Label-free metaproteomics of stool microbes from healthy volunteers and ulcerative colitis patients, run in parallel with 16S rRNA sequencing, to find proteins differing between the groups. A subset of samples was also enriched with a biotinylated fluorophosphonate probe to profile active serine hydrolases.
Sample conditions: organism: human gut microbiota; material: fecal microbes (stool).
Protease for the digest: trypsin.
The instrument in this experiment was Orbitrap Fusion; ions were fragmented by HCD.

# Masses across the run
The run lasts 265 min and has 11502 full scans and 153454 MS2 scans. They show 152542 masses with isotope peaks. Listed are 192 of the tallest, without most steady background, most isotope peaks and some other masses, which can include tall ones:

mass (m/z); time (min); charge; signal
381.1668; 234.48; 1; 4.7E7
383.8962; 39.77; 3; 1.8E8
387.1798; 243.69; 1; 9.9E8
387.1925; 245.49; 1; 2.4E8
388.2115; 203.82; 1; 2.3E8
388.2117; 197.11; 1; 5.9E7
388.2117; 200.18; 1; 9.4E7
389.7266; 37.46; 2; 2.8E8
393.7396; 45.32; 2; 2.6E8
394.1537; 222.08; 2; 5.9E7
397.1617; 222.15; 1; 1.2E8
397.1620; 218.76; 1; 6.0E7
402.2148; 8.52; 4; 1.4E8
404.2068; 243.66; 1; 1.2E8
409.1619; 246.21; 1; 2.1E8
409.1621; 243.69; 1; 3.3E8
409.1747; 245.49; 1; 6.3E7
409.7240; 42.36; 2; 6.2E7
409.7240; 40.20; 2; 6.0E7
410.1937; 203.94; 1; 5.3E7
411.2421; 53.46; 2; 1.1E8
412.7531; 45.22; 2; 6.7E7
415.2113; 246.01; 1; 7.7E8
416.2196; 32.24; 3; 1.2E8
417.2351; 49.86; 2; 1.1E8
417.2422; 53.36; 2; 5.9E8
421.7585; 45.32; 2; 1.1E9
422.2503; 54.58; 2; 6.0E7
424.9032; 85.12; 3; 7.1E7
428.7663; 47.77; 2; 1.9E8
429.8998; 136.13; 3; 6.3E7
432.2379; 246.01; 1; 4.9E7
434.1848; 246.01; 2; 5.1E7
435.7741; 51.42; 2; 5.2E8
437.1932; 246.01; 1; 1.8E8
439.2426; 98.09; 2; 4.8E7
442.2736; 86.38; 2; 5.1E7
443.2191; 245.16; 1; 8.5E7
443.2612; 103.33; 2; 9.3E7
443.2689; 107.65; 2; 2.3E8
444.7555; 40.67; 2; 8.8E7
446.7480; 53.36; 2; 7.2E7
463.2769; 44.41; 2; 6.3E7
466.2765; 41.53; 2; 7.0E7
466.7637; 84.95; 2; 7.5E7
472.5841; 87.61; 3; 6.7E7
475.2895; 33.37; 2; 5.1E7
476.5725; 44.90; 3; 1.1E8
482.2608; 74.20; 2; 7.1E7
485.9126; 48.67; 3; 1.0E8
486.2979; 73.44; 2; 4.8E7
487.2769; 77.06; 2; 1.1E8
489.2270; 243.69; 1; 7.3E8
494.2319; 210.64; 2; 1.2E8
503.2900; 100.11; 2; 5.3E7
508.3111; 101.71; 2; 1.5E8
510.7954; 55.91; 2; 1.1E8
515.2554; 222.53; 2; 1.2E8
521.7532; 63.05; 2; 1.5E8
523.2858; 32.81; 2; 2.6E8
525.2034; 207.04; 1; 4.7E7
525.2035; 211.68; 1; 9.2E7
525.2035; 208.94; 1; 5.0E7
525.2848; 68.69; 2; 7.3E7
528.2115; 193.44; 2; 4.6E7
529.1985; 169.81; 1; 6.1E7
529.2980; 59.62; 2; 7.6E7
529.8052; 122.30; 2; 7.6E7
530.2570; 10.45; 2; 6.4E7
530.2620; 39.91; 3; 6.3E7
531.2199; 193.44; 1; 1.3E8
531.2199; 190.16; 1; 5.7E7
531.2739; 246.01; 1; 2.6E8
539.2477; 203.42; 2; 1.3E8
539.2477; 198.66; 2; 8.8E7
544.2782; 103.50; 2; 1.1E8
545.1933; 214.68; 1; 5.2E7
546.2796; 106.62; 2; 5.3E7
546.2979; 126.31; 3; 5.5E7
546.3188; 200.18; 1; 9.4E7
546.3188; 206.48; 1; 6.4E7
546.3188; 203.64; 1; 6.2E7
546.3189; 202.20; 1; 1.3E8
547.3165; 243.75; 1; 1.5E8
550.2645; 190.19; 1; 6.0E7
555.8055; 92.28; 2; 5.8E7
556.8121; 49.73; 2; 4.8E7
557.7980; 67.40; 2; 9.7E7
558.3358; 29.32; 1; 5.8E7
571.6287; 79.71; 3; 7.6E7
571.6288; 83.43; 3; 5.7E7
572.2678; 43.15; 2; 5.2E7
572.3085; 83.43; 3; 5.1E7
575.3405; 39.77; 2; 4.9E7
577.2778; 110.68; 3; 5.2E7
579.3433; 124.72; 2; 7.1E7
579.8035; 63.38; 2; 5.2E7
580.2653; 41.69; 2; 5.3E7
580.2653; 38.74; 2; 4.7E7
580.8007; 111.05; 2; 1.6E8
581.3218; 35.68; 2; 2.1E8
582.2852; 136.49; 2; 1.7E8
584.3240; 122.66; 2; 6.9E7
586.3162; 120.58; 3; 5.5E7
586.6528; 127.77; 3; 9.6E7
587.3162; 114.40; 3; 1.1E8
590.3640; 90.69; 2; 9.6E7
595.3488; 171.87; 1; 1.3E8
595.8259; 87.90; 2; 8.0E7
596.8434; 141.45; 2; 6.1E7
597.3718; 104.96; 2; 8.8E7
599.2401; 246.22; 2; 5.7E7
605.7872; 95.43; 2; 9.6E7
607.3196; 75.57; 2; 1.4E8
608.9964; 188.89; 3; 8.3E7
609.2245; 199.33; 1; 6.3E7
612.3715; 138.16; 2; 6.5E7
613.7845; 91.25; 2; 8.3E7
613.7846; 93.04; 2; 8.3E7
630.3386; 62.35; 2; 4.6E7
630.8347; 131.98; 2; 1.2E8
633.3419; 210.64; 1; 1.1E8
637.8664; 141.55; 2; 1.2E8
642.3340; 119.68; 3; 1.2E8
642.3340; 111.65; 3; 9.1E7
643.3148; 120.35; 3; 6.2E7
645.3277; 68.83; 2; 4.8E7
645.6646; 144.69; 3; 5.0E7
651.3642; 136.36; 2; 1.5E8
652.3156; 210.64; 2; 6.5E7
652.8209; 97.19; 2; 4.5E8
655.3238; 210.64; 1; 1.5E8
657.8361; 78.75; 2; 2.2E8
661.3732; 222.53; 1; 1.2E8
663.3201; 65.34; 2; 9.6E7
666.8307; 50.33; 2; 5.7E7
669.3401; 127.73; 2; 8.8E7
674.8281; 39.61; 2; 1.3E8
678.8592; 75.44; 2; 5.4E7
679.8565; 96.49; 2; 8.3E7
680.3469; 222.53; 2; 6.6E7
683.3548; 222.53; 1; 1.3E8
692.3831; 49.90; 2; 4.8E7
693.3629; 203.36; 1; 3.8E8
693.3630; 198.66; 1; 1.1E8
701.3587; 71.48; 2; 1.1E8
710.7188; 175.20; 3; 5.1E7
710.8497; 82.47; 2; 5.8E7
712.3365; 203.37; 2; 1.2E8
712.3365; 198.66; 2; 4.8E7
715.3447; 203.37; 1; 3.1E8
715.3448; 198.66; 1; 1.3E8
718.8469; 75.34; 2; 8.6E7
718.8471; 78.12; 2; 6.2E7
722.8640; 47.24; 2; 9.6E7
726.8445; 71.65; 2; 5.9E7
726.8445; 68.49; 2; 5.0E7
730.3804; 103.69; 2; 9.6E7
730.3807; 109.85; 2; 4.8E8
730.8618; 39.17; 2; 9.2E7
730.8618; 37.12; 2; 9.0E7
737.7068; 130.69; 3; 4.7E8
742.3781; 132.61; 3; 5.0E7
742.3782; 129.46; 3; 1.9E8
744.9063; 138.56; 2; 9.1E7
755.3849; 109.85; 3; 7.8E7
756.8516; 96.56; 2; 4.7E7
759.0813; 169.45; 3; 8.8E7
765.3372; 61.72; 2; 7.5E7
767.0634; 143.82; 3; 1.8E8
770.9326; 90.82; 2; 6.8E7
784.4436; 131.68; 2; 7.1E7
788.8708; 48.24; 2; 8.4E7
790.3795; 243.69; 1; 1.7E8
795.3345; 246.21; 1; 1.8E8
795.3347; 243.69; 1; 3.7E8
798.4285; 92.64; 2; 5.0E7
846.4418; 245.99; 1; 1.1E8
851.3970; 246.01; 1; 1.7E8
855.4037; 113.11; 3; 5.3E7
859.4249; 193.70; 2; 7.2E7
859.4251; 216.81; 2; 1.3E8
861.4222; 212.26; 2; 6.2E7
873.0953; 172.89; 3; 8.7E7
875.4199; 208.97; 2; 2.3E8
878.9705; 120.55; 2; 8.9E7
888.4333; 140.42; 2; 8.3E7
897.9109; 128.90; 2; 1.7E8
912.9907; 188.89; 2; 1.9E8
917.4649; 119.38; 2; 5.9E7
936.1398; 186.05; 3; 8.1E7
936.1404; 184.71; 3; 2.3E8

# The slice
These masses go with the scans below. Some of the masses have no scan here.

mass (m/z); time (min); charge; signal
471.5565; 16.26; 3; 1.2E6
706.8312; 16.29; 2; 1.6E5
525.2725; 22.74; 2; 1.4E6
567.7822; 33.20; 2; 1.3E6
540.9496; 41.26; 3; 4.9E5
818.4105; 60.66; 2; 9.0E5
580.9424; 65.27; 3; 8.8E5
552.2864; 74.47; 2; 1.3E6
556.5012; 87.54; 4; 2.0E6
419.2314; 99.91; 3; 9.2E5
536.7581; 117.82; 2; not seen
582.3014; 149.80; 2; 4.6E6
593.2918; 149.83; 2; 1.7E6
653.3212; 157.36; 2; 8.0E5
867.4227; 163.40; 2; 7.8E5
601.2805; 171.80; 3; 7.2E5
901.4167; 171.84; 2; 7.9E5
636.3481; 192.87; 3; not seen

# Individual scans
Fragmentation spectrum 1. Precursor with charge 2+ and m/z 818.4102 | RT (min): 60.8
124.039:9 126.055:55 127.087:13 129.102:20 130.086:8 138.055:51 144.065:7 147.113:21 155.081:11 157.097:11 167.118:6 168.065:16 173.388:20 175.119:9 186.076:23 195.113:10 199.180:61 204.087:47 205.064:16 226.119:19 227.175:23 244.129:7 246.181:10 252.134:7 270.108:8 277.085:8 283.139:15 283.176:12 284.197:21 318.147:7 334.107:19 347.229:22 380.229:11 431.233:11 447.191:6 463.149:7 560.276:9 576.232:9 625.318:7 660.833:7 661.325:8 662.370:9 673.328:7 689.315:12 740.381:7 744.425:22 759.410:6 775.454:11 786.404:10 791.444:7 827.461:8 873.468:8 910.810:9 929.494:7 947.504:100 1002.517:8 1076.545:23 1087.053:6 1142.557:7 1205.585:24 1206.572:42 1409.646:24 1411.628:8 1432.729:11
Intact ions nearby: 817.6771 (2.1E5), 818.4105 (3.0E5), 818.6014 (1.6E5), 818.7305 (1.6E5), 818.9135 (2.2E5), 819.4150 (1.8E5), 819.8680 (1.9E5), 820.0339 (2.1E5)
Annotation:
y1 +K: 147.113
y2 +V: 246.181
y3 +T: 347.229
y7: 947.504
y8 +E: 1076.545
y9 +E: 1205.585
y11 +GM[+15.9949]: 1409.646
b2 +IL: 227.175
b3 +G: 284.197
b4 +M[+15.9949]: 431.233
b5 +E: 560.276
b6 +E: 689.315
y1-H2O: 129.102
y1-NH3: 130.086
y7-H2O: 929.494
b6-CH4SO: 625.318
a2: 199.180
a6: 661.325
int. LGM[+15.9949]: 318.147
int. GM[+15.9949]E: 334.107
int. LGM[+15.9949]E: 447.191
int. GM[+15.9949]EE: 463.149
First choice: ILGM[+15.9949]EEPSN[+203.0794]VTVK 70% / ILGM[+15.9949]EEPS[+203.0794]NVTVK 20%

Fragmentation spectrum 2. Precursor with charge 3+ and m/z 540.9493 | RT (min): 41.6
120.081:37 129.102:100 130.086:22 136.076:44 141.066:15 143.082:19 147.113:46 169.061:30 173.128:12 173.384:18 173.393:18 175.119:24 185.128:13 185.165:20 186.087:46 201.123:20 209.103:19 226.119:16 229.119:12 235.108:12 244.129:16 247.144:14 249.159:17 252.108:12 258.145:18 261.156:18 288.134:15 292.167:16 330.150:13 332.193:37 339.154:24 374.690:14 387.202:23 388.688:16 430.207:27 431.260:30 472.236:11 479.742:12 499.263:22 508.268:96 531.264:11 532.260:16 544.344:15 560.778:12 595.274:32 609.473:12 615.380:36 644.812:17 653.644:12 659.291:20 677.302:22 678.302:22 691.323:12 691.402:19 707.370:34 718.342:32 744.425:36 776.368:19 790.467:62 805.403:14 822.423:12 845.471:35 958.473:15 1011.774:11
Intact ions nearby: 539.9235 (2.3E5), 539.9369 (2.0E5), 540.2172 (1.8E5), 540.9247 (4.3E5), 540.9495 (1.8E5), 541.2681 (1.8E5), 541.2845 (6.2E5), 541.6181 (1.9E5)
Annotation:
y1 +K: 147.113
y3 +GQ: 332.193
y4 +V: 431.260
y5 +L: 544.344
y6 +A: 615.380
y7 +E: 744.425
y8 +T: 845.471
b6: 677.302
b6++: 339.154
b7 +V: 776.368
b7++: 388.688
y1-H2O: 129.102
y1-NH3: 130.086
y2-NH3: 258.145
b6-H2O: 659.291
b6-H2O++: 330.150
b8-H2O++: 430.207
First choice: THHATEVTEALVGQK 99%

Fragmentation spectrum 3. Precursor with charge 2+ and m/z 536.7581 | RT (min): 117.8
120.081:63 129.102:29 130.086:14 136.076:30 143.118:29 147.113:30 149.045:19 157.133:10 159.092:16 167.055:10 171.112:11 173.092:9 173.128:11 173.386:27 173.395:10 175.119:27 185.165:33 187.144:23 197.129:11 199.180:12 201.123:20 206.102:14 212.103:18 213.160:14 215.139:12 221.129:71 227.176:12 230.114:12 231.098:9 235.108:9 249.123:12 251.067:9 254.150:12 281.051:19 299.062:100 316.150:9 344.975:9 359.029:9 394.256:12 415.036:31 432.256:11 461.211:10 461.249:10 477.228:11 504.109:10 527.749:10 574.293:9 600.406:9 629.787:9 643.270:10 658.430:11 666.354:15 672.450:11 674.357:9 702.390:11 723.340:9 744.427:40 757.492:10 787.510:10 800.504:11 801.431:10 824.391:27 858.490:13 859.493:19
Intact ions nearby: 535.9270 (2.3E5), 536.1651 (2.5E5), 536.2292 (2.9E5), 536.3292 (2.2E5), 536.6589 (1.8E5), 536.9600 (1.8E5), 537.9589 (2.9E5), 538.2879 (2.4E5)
Annotation:
y1 +K: 147.113
y3 +WQ: 461.249
y5 +DF: 723.340
y6 +T: 824.391
b2 +TF: 249.123
y1-H2O: 129.102
y1-NH3: 130.086
y7-H2O++: 477.228
a2: 221.129
p-H2O++: 527.749
immonium F: 120.081
immonium W: 159.092
First choice: TFTDFWQK 90%

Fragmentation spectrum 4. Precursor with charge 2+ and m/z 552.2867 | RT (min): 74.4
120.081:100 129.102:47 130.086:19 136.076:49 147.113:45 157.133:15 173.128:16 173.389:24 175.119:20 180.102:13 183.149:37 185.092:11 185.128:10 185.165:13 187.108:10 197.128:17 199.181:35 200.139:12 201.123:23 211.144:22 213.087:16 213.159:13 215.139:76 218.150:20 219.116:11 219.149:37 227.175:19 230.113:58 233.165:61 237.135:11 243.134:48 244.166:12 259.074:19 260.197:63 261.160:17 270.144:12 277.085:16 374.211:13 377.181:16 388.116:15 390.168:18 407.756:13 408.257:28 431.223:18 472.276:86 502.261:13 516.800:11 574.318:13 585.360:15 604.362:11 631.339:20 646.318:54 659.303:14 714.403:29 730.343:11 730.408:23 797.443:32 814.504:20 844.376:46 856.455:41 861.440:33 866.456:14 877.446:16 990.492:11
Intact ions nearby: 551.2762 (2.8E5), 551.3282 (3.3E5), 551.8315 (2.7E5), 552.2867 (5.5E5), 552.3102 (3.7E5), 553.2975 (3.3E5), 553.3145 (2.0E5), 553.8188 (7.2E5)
Annotation:
y1 +K: 147.113
y2 +L: 260.197
y4 +PD: 472.276
y5 +L: 585.360
y6 +E: 714.403
y7 +M[+15.9949]: 861.440
y7++: 431.223
b2 +IE: 243.134
b3 +M[+15.9949]: 390.168
b7: 844.376
y1-H2O: 129.102
y1-NH3: 130.086
y7-CH4SO: 797.443
a2: 215.139
First choice: IEM[+15.9949]ELPDLK 99%

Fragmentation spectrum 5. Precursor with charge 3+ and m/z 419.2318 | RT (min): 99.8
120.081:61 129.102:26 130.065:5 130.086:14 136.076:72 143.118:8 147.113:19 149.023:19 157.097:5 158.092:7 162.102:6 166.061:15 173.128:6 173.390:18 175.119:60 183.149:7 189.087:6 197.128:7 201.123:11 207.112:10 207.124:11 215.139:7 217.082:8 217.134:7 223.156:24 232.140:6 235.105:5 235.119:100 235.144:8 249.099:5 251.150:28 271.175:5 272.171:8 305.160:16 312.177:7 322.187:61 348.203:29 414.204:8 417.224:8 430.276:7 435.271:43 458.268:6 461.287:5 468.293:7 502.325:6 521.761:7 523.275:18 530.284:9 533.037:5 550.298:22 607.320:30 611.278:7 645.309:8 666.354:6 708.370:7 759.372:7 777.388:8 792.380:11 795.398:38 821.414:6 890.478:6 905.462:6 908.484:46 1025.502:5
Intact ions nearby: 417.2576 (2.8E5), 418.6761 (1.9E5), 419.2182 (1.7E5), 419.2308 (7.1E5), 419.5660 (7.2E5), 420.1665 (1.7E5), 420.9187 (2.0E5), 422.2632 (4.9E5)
Annotation:
y1 +R: 175.119
y2 +F: 322.187
y3 +I: 435.271
y4 +D: 550.298
y5 +G: 607.320
y6 +T: 708.370
y7 +S: 795.398
y8 +I: 908.484
y9++ +H: 523.275
b3 +IPH: 348.203
b4 +I: 461.287
b8: 821.414
y1-NH3: 158.092
y2-NH3: 305.160
y7-H2O: 777.388
y8-H2O: 890.478
a2: 183.149
int. IS-CO: 173.128
int. ST: 189.087
int. IS: 201.123
int. PH-CO: 207.124
int. HI-CO: 223.156
int. PH: 235.119
int. HI: 251.150
immonium F: 120.081
First choice: IPHISTGDIFR 99%

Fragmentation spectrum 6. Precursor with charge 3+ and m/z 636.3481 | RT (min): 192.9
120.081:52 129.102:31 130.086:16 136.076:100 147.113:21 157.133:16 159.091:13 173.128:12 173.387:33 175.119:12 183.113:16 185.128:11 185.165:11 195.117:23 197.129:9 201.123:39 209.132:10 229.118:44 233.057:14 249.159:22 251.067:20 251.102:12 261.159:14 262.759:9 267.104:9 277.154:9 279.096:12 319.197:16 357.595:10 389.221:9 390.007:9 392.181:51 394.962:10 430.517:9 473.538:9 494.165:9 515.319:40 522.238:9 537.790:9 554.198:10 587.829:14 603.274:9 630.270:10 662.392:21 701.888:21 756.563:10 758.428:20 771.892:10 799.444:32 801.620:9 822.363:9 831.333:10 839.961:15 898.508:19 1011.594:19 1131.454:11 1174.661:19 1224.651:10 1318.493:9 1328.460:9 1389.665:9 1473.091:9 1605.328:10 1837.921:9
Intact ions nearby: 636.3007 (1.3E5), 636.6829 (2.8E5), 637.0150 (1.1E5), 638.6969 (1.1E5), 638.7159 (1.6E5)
Annotation:
y1 +K: 147.113
y3 +AT: 319.197
y5 +PV: 515.319
y6 +F: 662.392
y7 +H: 799.444
y8 +V: 898.508
y9 +L: 1011.594
y10 +Y: 1174.661
y10++: 587.829
y12++ +DL: 701.888
y13++ +L: 758.428
y14++ +Y: 839.961
b2 +LD: 229.118
b3 +Y: 392.181
y1-H2O: 129.102
y1-NH3: 130.086
y5-H2O++: 249.159
a2: 201.123
int. PV: 197.129
int. DY-CO: 251.102
int. YL: 277.154
int. DY: 279.096
immonium F: 120.081
immonium Y: 136.076
First choice: LDYLDLYLVHFPVATK 99%

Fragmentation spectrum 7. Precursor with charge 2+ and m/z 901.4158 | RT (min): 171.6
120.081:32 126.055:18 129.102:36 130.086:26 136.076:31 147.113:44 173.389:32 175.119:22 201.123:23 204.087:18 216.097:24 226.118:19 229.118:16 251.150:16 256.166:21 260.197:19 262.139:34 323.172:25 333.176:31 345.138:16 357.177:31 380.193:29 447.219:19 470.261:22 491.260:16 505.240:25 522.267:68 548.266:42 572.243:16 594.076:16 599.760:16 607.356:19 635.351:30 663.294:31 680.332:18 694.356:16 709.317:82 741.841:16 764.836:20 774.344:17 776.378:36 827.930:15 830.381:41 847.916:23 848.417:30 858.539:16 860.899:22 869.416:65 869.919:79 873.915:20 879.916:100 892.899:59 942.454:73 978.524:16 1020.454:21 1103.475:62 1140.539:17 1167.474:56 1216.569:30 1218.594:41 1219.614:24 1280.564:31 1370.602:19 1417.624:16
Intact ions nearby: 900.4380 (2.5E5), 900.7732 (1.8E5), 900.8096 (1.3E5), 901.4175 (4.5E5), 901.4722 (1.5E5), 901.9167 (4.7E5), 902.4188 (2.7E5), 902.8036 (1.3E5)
Annotation:
y1 +K: 147.113
y2 +D: 262.139
y3 +A: 333.176
y4 +N: 447.219
y5 +T: 548.266
y6 +D: 663.294
y7 +L: 776.378
y9 +ED: 1020.454
y10 +M[+15.9949]: 1167.474
y11 +I: 1280.564
y12 +H: 1417.624
y12++: 709.317
y14++ +IE: 830.381
b2 +[+43.0058]-VI: 256.166
b4 +EH: 522.267
b5 +I: 635.351
y1-H2O: 129.102
y1-NH3: 130.086
y11-CH4SO: 1216.569
y13-H2O++: 764.836
a5: 607.356
p-CH4SO++: 869.416
p-NH3++: 892.899
int. IEH: 380.193
p-CH4SO++ isotope: 869.919
First choice: [+43.0058]-VIEHIM[+15.9949]EDLDTNADK 85% / another sequence or form 15%

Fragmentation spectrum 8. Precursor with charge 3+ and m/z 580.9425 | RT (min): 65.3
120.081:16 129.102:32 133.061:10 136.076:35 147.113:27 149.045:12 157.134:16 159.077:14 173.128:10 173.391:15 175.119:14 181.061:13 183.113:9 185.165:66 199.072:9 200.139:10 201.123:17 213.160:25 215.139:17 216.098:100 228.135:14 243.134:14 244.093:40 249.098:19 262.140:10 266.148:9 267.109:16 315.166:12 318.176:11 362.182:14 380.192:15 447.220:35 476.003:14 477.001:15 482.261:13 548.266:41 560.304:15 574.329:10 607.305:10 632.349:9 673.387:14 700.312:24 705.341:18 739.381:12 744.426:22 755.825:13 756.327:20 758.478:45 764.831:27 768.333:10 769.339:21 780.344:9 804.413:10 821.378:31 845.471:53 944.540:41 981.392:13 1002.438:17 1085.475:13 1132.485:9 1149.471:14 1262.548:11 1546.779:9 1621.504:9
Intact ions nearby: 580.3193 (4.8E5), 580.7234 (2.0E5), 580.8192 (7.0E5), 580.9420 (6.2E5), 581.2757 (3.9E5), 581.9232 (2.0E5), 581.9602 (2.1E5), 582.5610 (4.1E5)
Annotation:
y1 +K: 147.113
y2 +D: 262.140
y4 +NA: 447.220
y5 +T: 548.266
y9: 1002.438
y10 +M[+15.9949]: 1149.471
y11 +I: 1262.548
y12++ +H: 700.312
y13++ +E: 764.831
y14++ +I: 821.378
b2 +VI: 213.160
b6: 739.381
y1-H2O: 129.102
y3-H2O: 315.166
y10-CH4SO: 1085.475
y13-H2O++: 755.825
y13-NH3++: 756.327
a2: 185.165
int. IEH-H2O: 362.182
int. IEH: 380.192
First choice: VIEHIM[+15.9949]ED[-18.0106]LDTNADK 35% / VIEHIM[+15.9949]EDLD[-18.0106]TNADK 35% / VIEHIM[+15.9949]E[-18.0106]DLDTNADK 15%

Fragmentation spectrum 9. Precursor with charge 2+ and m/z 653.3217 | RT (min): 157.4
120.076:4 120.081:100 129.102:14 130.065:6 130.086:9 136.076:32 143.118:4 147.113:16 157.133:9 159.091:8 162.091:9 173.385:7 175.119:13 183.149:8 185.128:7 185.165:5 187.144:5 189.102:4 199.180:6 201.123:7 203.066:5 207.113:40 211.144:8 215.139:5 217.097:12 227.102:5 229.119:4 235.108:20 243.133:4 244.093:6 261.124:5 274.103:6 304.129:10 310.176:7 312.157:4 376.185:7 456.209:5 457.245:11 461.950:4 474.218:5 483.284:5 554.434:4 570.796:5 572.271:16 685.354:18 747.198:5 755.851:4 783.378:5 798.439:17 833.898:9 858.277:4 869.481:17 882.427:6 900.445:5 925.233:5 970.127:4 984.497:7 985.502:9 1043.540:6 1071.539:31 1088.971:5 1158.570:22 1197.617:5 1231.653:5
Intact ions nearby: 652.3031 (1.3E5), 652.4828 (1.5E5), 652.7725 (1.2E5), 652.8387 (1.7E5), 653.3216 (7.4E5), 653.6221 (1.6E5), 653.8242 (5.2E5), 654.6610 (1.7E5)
Annotation:
y1 +K: 147.113
y2 +Y: 310.176
y3 +F: 457.245
y4 +D: 572.271
y5 +L: 685.354
y6 +L: 798.439
y7 +A: 869.481
y8 +D: 984.497
y9 +S: 1071.539
y10 +S: 1158.570
b2 +FS: 235.108
y1-H2O: 129.102
y1-NH3: 130.086
b2-H2O: 217.097
b3-H2O: 304.129
a2: 207.113
int. AL-CO: 157.133
int. AL: 185.128
int. LD-CO: 201.123
int. SD: 203.066
int. LD: 229.119
int. SDA: 274.103
int. LDF: 376.185
immonium F: 120.081
immonium Y: 136.076
First choice: FSSDALLDFYK 99%

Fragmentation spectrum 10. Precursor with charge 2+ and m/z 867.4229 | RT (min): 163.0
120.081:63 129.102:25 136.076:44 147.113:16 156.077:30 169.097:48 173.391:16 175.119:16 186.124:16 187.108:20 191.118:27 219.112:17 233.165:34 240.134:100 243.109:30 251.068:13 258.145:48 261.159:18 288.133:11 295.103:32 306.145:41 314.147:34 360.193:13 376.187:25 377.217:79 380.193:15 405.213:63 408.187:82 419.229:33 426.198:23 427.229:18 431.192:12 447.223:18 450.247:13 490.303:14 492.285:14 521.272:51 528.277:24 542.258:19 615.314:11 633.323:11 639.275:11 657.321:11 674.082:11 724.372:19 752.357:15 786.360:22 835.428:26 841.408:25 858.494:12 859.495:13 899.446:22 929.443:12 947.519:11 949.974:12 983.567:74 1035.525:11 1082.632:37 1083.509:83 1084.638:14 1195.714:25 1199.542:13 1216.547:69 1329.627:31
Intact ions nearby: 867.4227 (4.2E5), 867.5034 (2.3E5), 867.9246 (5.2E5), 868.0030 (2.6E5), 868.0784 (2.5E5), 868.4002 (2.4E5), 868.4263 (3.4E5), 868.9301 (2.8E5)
Annotation: no ion series assigned
First choice: unidentified

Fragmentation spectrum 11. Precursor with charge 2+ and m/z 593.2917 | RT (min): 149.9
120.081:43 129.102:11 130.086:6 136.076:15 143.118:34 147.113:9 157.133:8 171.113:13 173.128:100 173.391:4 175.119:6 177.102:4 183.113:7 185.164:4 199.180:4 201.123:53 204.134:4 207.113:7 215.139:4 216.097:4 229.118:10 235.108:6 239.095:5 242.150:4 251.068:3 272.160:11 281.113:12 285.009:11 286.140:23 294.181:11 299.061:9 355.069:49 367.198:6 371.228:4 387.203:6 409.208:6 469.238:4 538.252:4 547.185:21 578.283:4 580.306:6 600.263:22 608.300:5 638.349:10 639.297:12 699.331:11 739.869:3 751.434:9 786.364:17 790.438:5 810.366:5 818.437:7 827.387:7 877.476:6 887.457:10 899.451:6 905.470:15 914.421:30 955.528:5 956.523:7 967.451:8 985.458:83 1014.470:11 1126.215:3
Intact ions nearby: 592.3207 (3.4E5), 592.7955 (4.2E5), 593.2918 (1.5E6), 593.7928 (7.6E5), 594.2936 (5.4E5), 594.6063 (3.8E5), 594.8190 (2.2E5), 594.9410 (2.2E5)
Annotation: no ion series assigned
First choice: no peptide assigned

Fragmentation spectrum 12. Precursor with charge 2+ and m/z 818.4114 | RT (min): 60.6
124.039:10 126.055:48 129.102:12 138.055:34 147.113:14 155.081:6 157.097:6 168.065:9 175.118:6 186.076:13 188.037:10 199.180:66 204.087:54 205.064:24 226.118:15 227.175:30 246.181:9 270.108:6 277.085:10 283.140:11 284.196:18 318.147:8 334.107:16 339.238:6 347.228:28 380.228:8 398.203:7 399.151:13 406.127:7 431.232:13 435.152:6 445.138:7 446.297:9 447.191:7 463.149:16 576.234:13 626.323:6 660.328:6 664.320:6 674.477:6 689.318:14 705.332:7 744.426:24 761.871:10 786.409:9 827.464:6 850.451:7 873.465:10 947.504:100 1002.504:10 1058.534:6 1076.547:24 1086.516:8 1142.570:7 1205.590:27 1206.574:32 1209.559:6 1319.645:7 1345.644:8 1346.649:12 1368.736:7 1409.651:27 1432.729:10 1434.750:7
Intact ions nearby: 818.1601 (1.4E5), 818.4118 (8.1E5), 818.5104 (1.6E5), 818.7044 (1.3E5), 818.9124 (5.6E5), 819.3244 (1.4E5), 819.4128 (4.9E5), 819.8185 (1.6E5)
Annotation:
y1 +K: 147.113
y2 +V: 246.181
y3 +T: 347.228
y4 +V: 446.297
y6 +SN[+203.0794]: 850.451
y7 +P: 947.504
y8 +E: 1076.547
y9 +E: 1205.590
y11 +GM[+15.9949]: 1409.651
y11++: 705.332
y12++ +L: 761.871
b2 +IL: 227.175
b3 +G: 284.196
b4 +M[+15.9949]: 431.232
b6 +EE: 689.318
y1-H2O: 129.102
y8-H2O: 1058.534
y11-CH4SO: 1345.644
a2: 199.180
p-CH4SO++: 786.409
int. GM[+15.9949]: 205.064
int. M[+15.9949]E: 277.085
int. LGM[+15.9949]: 318.147
int. GM[+15.9949]E: 334.107
int. M[+15.9949]EE: 406.127
int. LGM[+15.9949]E: 447.191
int. GM[+15.9949]EE: 463.149
y11-CH4SO isotope: 1346.649
First choice: ILGM[+15.9949]EEPSN[+203.0794]VTVK 70% / ILGM[+15.9949]EEPS[+203.0794]NVTVK 20%

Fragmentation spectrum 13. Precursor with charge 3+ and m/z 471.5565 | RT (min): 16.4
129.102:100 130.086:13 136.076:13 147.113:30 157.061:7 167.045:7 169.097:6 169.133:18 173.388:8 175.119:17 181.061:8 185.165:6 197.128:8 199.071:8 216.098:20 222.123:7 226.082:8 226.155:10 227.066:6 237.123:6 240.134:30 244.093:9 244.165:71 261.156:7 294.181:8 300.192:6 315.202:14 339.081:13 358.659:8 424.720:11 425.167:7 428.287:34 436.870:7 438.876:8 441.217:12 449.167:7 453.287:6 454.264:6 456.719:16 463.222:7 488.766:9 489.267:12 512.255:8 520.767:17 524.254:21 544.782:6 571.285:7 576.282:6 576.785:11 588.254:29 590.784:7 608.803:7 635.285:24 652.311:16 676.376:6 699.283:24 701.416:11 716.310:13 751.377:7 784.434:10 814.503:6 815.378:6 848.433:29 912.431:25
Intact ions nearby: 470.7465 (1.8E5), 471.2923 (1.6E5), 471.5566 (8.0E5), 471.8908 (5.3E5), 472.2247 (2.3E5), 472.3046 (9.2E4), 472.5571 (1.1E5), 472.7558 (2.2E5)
Annotation:
y1 +K: 147.113
y2 +F: 294.181
y3 +M[+15.9949]: 441.217
y4 +M[+15.9949]: 588.254
y5 +Q: 716.310
y5++: 358.659
y6 +V: 815.378
y7 +P: 912.431
y7++: 456.719
y8++ +K: 520.767
b2 +NE: 244.093
y1-H2O: 129.102
y1-NH3: 130.086
y4-CH4SO: 524.254
y5-CH4SO: 652.311
y5-NH3: 699.283
y6-CH4SO: 751.377
y7-CH4SO: 848.433
y7-CH4SO++: 424.720
y8-CH4SO++: 488.766
y8-NH3++: 512.255
y9-H2O++: 576.282
b2-H2O: 226.082
b2-NH3: 227.066
a2: 216.098
int. EKPV: 454.264
First choice: NEEKPVQM[+15.9949]M[+15.9949]FK 99%

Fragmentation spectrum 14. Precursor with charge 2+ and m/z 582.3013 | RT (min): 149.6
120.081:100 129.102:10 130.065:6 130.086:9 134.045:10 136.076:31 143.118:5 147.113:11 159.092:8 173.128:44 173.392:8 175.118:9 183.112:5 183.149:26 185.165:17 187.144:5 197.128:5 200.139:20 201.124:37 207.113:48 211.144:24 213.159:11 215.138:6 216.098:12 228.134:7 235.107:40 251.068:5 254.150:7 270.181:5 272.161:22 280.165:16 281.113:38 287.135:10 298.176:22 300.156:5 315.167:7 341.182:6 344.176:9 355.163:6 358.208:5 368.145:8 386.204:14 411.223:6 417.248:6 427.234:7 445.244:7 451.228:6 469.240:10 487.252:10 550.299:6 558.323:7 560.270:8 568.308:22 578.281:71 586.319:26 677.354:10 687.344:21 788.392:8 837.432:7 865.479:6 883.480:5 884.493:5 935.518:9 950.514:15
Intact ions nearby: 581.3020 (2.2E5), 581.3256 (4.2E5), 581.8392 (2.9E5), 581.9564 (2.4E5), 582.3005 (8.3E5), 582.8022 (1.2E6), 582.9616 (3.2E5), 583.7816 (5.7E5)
Annotation:
y1 +D: 134.045
y2 +F: 281.113
y3 +S: 368.145
y5 +PL: 578.281
y6 +V: 677.354
b2 +SL: 201.124
b3 +A: 272.161
b5 +SQ: 487.252
b6 +V: 586.319
y5-H2O: 560.270
b2-H2O: 183.112
b3-H2O: 254.150
b4-H2O: 341.182
b5-H2O: 469.240
b6-H2O: 568.308
b9-H2O: 865.479
a2: 173.128
a6: 558.323
int. PL-CO: 183.149
int. VP: 197.128
int. QV-CO: 200.139
int. SF-CO: 207.113
int. PL: 211.144
int. SQ: 216.098
int. QV: 228.134
int. SF: 235.107
int. PLS-H2O: 280.165
int. ASQ: 287.135
int. PLS: 298.176
int. SQV: 315.167
int. ASQV: 386.204
int. PLSF: 445.244
immonium F: 120.081
First choice: SLASQVPLSFD 99%

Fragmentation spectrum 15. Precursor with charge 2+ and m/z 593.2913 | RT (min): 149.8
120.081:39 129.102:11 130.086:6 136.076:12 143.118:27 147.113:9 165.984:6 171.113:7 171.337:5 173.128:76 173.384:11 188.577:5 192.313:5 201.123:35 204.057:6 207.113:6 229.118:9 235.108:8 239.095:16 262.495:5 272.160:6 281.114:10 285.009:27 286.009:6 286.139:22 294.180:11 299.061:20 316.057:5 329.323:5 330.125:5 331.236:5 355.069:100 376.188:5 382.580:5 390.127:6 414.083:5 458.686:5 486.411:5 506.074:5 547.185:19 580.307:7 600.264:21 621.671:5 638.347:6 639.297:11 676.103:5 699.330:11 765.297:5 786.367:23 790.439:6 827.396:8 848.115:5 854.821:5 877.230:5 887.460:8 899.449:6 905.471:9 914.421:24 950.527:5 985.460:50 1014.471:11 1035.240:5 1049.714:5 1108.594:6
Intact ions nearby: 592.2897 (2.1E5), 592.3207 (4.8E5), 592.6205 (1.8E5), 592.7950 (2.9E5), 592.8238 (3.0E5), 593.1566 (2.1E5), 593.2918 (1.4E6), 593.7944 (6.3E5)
Annotation: no ion series assigned
First choice: no confident match

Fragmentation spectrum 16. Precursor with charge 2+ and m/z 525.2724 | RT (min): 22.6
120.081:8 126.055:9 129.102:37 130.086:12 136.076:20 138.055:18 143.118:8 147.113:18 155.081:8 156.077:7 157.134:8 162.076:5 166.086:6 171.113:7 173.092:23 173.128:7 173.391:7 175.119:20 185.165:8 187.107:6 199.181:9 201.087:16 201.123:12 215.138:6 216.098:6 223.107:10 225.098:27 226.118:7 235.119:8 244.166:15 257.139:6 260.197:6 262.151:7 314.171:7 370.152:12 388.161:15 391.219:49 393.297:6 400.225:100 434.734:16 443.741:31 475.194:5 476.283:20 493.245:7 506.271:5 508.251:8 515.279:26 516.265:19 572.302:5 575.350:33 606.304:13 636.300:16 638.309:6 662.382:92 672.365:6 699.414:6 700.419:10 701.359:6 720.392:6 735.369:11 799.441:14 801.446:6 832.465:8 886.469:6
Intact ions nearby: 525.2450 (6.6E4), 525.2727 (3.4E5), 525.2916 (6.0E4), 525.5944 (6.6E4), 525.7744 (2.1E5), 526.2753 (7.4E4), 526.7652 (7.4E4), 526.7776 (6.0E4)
Annotation:
y1 +R: 175.119
y4 +SLT: 476.283
y5 +V: 575.350
y6 +S: 662.382
y7 +H: 799.441
y7++: 400.225
y8 +S: 886.469
y8++: 443.741
b3 +YSH: 388.161
b4 +S: 475.194
y7-H2O++: 391.219
y8-H2O++: 434.734
b3-H2O: 370.152
a2: 223.107
p-H2O++: 516.265
int. SL-CO: 173.128
int. SV: 187.107
int. SL: 201.123
int. LT: 215.138
int. SH: 225.098
immonium Y: 136.076
First choice: YSHSVSLTR 99%

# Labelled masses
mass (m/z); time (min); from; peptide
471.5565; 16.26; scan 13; NEEKPVQM[+15.9949]M[+15.9949]FK
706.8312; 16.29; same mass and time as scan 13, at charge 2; NEEKPVQM[+15.9949]M[+15.9949]FK
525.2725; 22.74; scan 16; YSHSVSLTR
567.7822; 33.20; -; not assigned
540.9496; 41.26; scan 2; THHATEVTEALVGQK
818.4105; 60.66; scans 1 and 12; ILGM[+15.9949]EEPSN[+203.0794]VTVK (site uncertain)
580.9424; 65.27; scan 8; VIEHIM[+15.9949]ED[-18.0106]LDTNADK (site uncertain)
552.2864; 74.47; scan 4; IEM[+15.9949]ELPDLK
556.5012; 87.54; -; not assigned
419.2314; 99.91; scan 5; IPHISTGDIFR
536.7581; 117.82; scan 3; TFTDFWQK
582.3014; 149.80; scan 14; SLASQVPLSFD
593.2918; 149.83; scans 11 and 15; not assigned
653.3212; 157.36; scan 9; FSSDALLDFYK
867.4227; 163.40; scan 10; not assigned
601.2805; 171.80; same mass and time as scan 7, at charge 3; [+43.0058]-VIEHIM[+15.9949]EDLDTNADK
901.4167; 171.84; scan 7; [+43.0058]-VIEHIM[+15.9949]EDLDTNADK
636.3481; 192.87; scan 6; LDYLDLYLVHFPVATK